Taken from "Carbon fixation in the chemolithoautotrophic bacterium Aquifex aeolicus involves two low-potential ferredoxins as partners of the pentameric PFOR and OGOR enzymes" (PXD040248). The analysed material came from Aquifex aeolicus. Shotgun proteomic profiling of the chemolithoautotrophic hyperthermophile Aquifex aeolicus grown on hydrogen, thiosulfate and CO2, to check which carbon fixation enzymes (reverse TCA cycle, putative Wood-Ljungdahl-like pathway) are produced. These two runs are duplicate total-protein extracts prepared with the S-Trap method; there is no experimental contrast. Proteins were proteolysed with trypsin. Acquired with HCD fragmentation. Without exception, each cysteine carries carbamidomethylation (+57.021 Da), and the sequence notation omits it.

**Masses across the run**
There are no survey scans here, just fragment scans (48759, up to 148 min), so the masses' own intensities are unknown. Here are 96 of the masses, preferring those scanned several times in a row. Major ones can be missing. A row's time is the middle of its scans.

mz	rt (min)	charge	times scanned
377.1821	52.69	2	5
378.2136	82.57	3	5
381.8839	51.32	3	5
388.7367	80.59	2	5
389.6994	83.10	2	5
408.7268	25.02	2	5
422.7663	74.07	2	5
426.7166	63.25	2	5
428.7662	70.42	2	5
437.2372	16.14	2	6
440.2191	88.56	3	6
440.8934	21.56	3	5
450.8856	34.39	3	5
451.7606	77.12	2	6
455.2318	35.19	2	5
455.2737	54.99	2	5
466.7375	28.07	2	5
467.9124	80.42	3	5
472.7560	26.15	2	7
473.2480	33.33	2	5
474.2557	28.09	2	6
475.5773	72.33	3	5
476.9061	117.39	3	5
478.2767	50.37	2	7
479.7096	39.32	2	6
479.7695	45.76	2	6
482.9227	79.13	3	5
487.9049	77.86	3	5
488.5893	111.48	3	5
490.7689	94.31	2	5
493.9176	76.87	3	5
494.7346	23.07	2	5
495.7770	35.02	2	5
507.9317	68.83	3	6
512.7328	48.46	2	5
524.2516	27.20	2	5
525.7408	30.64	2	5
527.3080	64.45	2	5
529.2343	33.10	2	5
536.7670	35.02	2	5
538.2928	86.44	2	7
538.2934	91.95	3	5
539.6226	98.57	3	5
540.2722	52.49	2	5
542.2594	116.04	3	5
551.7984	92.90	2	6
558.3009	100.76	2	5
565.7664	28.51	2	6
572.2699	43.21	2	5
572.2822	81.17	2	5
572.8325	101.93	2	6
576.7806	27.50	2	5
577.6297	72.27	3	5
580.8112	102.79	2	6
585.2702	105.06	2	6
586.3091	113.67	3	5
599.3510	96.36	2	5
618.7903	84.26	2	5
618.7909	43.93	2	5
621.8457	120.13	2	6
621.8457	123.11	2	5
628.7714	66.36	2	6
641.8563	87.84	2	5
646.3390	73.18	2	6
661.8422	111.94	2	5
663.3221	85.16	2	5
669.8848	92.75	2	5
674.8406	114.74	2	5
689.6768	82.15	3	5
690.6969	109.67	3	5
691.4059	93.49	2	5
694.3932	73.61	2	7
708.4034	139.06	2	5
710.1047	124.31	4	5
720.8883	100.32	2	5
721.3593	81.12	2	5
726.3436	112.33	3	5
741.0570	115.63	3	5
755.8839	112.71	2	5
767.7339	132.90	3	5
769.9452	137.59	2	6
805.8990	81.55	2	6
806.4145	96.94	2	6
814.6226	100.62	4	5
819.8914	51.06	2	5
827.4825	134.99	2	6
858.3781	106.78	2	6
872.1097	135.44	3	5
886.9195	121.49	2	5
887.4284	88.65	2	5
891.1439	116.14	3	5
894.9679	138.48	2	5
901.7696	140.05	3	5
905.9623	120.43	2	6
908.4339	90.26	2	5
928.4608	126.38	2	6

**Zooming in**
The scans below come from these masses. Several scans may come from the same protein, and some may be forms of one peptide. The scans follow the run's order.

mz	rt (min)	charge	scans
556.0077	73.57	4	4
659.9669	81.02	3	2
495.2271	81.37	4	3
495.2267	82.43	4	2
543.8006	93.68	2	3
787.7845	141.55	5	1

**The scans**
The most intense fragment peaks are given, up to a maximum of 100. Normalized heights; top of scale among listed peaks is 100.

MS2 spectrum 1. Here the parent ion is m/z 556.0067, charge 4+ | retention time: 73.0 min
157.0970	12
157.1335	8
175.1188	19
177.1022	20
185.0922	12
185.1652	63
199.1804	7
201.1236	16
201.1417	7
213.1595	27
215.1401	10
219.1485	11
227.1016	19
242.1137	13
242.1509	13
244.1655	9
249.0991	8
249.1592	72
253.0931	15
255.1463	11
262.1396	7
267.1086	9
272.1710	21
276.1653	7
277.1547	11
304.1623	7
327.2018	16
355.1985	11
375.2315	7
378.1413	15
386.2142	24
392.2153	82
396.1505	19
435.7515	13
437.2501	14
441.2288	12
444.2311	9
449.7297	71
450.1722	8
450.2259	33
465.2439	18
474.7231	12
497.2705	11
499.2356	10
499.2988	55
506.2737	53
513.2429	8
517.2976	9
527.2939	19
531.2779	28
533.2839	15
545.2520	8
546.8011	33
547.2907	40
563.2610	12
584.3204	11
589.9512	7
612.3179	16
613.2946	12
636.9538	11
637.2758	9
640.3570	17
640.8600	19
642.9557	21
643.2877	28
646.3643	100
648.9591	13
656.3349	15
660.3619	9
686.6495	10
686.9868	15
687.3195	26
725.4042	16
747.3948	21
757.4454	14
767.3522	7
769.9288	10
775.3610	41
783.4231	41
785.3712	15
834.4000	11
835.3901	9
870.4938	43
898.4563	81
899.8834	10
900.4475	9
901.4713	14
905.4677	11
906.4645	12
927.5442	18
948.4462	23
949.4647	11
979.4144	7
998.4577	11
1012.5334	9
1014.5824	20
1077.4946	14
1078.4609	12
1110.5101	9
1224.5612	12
Peak annotations:
mz,ion
262.1396,y(2) +DK
527.2939,y(4) +HK
656.3349,y(5) +E
785.3712,y(6) +E
948.4462,y(7) +Y
474.7231,y(7)(2+)
1077.4946,y(8) +E
1224.5612,y(9) +F
775.3610,y(12)(2+) +PEV
648.9591,y(15)(3+) +EEH
686.6495,y(16)(3+) +L
277.1547,b(2) +YL
499.2356,b(8)(2+)
255.1463,y(4)-H2O(2+)
835.3901,y(13)-NH3(2+)
249.1592,a(2)
686.9868,y(16)(3+) M+1
687.3195,y(16)(3+) M+2
First choice: YLEEHPEVFEYEEHKDK (prob. 0.99)
Source protein: Pyruvate carboxylase n-terminal domain (pycB, O67483)
Probable second peptide in the scan: VLDHFLNPR [z=2] - y(1) 175.1188, b(2) 213.1595, y(2) 272.1710, y(3) 386.2142, b(4) 465.2439, y(4) 499.2988, b(5) 612.3179, y(5) 646.3643, y(6) 783.4231, y(7) 898.4563

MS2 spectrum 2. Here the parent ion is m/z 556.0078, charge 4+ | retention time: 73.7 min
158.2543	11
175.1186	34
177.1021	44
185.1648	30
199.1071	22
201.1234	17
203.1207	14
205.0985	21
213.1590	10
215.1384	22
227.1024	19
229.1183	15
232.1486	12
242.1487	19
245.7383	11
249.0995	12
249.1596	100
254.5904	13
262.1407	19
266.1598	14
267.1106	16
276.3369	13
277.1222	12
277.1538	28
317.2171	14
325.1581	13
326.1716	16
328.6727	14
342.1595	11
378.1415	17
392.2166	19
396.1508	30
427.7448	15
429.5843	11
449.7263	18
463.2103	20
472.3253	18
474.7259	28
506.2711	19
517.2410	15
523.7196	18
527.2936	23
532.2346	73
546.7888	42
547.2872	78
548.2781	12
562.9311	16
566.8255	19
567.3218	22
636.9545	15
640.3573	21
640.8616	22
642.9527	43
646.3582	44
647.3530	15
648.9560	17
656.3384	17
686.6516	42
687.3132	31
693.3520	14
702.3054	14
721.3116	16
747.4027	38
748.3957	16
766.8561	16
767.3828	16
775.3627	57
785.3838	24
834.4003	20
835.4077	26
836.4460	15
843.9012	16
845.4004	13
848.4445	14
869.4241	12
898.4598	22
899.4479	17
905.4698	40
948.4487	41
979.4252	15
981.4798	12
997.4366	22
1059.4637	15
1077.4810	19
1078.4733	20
Same precursor as scan 1. Shared peaks include that scan's y(5), y(6), y(7), y(7)(2+), y(8), y(12)(2+), y(15)(3+) and y(16)(3+).
Peak annotations:
mz,ion
262.1407,y(2) +DK
527.2936,y(4) +HK
656.3384,y(5) +E
328.6727,y(5)(2+)
785.3838,y(6) +E
948.4487,y(7) +Y
474.7259,y(7)(2+)
1077.4810,y(8) +E
775.3627,y(12)(2+)
517.2410,y(12)(3+)
843.9012,y(13)(2+) +H
562.9311,y(13)(3+)
648.9560,y(15)(3+) +EE
686.6516,y(16)(3+) +L
277.1538,b(2) +YL
767.3828,y(6)-H2O
1059.4637,y(8)-H2O
766.8561,y(12)-NH3(2+)
249.1596,a(2)
326.1716,internal-PEV
378.1415,internal-EEH-H2O
396.1508,internal-EEH
First choice: YLEEHPEVFEYEEHKDK (prob. 0.99)
Source protein: Pyruvate carboxylase n-terminal domain (pycB, O67483)

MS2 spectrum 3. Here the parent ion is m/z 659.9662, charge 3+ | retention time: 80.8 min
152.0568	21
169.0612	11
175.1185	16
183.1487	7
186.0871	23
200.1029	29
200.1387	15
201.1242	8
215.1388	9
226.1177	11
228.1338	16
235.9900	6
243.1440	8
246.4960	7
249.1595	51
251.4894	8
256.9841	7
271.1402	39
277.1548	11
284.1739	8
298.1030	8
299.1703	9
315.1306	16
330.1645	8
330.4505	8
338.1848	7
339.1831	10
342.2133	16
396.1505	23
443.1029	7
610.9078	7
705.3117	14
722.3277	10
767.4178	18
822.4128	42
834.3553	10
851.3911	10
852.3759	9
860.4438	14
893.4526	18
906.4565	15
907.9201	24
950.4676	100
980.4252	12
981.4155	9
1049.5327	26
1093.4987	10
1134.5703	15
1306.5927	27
Relative to scan 1, this peptide measures about 243.12 Da lighter. The peaks in common include scan 1's b(2). Moved by the same mass: scan 1's y(4) to 284.1739 (y(2) here), y(7) to 705.3117 (y(5) here), y(8) to 834.3553 (y(6) here).
Peak annotations:
mz,ion
284.1739,y(2) +HK
705.3117,y(5) +YEE
834.3553,y(6) +E
981.4155,y(7) +F
1306.5927,y(10) +PEV
722.3277,y(11)(2+) +H
907.9201,y(14)(2+) +LEE
277.1548,b(2) +YL
249.1595,a(2)
396.1505,internal-EEH
First choice: YLEEHPEVFEYEEHK (prob. 0.99)
Source protein: Pyruvate carboxylase n-terminal domain (pycB, O67483)
Probable second peptide in the scan: AGAAVGAGGDTIFGR [z=2] - y(1) 175.1185, b(3) 200.1029, b(4) 271.1402, y(8) 822.4128, y(10) 950.4676, y(11) 1049.5327

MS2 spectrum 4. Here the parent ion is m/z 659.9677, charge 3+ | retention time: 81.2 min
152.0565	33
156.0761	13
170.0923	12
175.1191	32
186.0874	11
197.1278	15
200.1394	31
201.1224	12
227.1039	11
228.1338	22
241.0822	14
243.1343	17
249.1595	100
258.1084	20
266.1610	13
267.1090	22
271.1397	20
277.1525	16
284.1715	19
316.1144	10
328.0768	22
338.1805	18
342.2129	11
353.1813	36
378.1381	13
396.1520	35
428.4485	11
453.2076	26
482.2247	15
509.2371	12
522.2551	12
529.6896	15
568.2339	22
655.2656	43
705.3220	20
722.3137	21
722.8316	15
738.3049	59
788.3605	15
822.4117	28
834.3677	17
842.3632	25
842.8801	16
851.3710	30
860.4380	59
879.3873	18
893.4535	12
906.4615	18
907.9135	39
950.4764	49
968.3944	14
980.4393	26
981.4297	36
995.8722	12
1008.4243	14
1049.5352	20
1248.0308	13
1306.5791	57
Same precursor as scan 3 and at about the same time. The peaks in common include scan 3's b(2), y(2), y(5), y(6), y(7), y(10) and y(14)(2+).
Peak annotations:
mz,ion
284.1715,y(2) +HK
705.3220,y(5) +YEE
834.3677,y(6) +E
981.4297,y(7) +F
1306.5791,y(10) +PEV
851.3710,y(13)(2+) +EEH
907.9135,y(14)(2+) +L
277.1525,b(2) +YL
266.1610,y(2)-H2O
842.3632,y(13)-H2O(2+)
249.1595,a(2)
378.1381,internal-EEH-H2O
396.1520,internal-EEH
509.2371,internal-LEEH
First choice: YLEEHPEVFEYEEHK (prob. 0.99)
Source protein: Pyruvate carboxylase n-terminal domain (pycB, O67483)

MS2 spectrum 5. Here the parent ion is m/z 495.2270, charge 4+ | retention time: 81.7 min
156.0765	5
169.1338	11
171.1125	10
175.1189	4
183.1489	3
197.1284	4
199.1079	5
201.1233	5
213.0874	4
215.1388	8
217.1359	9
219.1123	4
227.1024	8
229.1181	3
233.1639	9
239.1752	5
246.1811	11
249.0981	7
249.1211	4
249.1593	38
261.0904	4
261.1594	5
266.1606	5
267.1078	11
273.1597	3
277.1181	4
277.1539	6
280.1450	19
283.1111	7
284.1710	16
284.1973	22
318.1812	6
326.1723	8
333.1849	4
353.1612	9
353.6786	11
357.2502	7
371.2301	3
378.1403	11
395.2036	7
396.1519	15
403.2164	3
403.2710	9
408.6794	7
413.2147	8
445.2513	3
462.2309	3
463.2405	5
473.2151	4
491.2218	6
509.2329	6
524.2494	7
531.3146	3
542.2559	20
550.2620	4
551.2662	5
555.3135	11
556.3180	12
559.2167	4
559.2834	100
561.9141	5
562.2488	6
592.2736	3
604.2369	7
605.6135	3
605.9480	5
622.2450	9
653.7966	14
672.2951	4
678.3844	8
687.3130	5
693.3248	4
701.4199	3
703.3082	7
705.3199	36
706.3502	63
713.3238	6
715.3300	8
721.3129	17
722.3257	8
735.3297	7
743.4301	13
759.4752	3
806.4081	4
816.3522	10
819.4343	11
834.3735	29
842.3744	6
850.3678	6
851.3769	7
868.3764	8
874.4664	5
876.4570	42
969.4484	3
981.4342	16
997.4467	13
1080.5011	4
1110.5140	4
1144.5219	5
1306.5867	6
Same neutral mass as scan 3, in a different charge state. The peaks in common include that scan's b(2), y(2), y(5), y(6), y(7), y(10) and y(11)(2+).
Peak annotations:
mz,ion
284.1710,y(2) +HK
413.2147,y(3) +E
542.2559,y(4) +E
705.3199,y(5) +Y
353.1612,y(5)(2+)
834.3735,y(6) +E
981.4342,y(7) +F
491.2218,y(7)(2+)
1080.5011,y(8) +V
1306.5867,y(10) +PE
653.7966,y(10)(2+)
722.3257,y(11)(2+) +H
851.3769,y(13)(2+) +EE
605.6135,y(14)(3+) +L
277.1539,b(2) +YL
672.2951,b(5) +EEH
997.4467,b(8) +PEV
1144.5219,b(9) +F
266.1606,y(2)-H2O
395.2036,y(3)-H2O
524.2494,y(4)-H2O
687.3130,y(5)-H2O
816.3522,y(6)-H2O
408.6794,y(6)-H2O(2+)
713.3238,y(11)-H2O(2+)
842.3744,y(13)-H2O(2+)
249.1593,a(2)
326.1723,internal-PEV
378.1403,internal-EEH-H2O
396.1519,internal-EEH
509.2329,internal-LEEH
559.2167,internal-YEEH
605.9480,y(14)(3+) M+1
First choice: YLEEHPEVFEYEEHK (prob. 0.99)
Source protein: Pyruvate carboxylase n-terminal domain (pycB, O67483)

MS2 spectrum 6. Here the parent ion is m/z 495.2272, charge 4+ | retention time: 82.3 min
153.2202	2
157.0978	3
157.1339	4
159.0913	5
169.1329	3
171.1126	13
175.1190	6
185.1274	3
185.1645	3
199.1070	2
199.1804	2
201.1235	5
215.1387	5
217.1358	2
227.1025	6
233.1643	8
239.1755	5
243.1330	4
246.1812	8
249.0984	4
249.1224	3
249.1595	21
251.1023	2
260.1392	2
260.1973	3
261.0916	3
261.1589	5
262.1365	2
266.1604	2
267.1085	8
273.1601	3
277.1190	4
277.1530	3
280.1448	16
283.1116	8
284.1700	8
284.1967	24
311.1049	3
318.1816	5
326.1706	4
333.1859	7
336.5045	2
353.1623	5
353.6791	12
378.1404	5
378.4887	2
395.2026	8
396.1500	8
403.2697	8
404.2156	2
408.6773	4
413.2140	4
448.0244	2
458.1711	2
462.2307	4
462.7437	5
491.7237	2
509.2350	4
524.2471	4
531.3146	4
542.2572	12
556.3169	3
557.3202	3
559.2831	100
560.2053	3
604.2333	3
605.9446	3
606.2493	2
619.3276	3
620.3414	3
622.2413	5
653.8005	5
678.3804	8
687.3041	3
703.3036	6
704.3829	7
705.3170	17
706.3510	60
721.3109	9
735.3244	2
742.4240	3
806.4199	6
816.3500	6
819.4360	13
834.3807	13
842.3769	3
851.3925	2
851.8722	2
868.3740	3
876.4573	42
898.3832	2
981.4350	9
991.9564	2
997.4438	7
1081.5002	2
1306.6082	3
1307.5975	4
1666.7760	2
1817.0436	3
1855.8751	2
The same precursor as scan 5. Shared peaks include scan 5's y(2), y(3), y(4), y(5), y(5)(2+), y(7), y(10) and y(10)(2+).
Peak annotations:
mz,ion
284.1700,y(2) +HK
413.2140,y(3) +E
542.2572,y(4) +E
705.3170,y(5) +Y
353.1623,y(5)(2+)
981.4350,y(7) +FE
1306.6082,y(10) +PEV
653.8005,y(10)(2+)
277.1530,b(2) +YL
898.3832,b(7)
997.4438,b(8) +V
266.1604,y(2)-H2O
395.2026,y(3)-H2O
524.2471,y(4)-H2O
687.3041,y(5)-H2O
816.3500,y(6)-H2O
408.6773,y(6)-H2O(2+)
842.3769,y(13)-H2O(2+)
249.1595,a(2)
First choice: YLEEHPEVFEYEEHK (prob. 0.99)
Source protein: Pyruvate carboxylase n-terminal domain (pycB, O67483)

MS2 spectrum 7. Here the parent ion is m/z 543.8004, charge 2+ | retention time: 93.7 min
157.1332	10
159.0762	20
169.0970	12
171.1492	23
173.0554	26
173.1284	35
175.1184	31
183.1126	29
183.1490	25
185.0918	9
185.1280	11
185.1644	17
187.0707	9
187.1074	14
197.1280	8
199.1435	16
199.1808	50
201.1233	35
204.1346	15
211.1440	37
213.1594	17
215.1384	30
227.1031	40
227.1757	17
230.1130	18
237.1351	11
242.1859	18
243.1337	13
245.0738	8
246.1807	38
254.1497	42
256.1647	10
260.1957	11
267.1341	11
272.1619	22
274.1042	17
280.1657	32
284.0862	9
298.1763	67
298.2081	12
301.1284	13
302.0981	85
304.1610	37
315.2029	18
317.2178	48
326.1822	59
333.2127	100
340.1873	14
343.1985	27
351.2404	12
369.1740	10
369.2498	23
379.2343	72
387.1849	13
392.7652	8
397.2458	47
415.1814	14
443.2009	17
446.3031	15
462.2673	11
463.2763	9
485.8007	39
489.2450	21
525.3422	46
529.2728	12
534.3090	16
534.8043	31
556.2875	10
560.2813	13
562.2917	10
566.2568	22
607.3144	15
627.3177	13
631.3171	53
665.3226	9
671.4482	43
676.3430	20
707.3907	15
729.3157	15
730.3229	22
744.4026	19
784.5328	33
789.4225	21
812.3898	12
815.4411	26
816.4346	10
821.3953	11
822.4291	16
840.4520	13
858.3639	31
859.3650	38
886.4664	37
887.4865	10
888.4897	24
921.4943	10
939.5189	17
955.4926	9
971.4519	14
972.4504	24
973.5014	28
Peak annotations:
mz,ion
326.1822,y(3) +HGL
489.2450,y(4) +Y
560.2813,y(5) +A
631.3171,y(6) +A
744.4026,y(7) +I
815.4411,y(8) +A
886.4664,y(9) +A
973.5014,y(10) +S
201.1233,b(2) +IS
272.1619,b(3) +A
343.1985,b(4) +A
955.4926,b(10)
183.1126,b(2)-H2O
254.1497,b(3)-H2O
173.1284,a(2)
315.2029,a(4)
230.1130,internal-SAA
256.1647,internal-AAI
443.2009,internal-AAYH
First choice: ISAAIAAYHGL (prob. 0.99)
Source protein: Pyruvate carboxylase n-terminal domain (pycB, O67483)

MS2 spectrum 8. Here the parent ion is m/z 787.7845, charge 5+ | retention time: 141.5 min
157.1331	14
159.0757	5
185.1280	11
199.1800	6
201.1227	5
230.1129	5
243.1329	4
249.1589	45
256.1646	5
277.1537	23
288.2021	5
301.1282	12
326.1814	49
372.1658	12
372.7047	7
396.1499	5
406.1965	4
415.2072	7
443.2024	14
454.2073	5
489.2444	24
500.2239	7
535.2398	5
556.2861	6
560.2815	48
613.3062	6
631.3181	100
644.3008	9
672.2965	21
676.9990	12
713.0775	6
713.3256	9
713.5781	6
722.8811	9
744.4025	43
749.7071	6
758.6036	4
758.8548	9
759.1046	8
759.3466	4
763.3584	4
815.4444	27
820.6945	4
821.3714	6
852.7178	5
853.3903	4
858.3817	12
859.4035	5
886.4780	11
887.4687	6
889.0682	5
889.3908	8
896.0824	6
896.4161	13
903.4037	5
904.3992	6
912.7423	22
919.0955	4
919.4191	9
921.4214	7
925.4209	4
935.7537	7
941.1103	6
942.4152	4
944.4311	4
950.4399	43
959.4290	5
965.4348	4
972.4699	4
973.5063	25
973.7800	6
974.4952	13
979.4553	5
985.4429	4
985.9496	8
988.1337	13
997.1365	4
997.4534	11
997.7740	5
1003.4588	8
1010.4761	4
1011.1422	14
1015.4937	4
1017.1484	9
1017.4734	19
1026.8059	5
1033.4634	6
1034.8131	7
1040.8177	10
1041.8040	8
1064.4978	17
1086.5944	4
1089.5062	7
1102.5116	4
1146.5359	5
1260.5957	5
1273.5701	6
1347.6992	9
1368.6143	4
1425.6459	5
Against scan 5, this peptide measures about 1957.01 Da heavier. Recurring here: scan 5's b(2), b(5) and b(8).
Peak annotations:
mz,ion
326.1814,y(3) +HGL
489.2444,y(4) +Y
560.2815,y(5) +A
631.3181,y(6) +A
744.4025,y(7) +I
372.7047,y(7)(2+)
815.4444,y(8) +A
886.4780,y(9) +A
973.5063,y(10) +S
1086.5944,y(11) +I
277.1537,b(2) +YL
406.1965,b(3) +E
535.2398,b(4) +E
672.2965,b(5) +H
997.4534,b(8) +PEV
1273.5701,b(10) +FE
889.0682,b(21)(3+)
1368.6143,b(22)(2+) +A
912.7423,b(22)(3+)
950.4399,b(23)(3+) +L
988.1337,b(24)(3+) +I
1017.1484,b(25)(3+) +S
1040.8177,b(26)(3+) +A
1064.4978,b(27)(3+) +A
979.4553,b(8)-H2O
249.1589,a(2)
644.3008,a(5)
157.1331,internal-AL-CO
159.0757,internal-SA
185.1280,internal-AL
201.1227,internal-IS
230.1129,internal-SAA
243.1329,internal-LE
256.1646,internal-AAL
301.1282,internal-YH
372.1658,internal-AYH
396.1499,internal-EEH
443.2024,internal-AAYH
First choice: YLEEHPEVFEYEEHKDKEDFAALISAAIAAYHGL (prob. 0.99)
Source protein: Pyruvate carboxylase n-terminal domain (pycB, O67483)

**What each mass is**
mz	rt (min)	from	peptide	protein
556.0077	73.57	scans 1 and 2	YLEEHPEVFEYEEHKDK	pycB
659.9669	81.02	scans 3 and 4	YLEEHPEVFEYEEHK	pycB
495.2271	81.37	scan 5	YLEEHPEVFEYEEHK	pycB
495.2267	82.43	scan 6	YLEEHPEVFEYEEHK	pycB
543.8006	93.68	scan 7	ISAAIAAYHGL	pycB
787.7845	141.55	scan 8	YLEEHPEVFEYEEHKDKEDFAALISAAIAAYHGL	pycB

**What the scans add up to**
- Scans 1, 2, 3, 4, 5, 6, 7 and 8: 4 peptides of Pyruvate carboxylase n-terminal domain (pycB, O67483). These scans cover residues 439-472 of its 472 residues.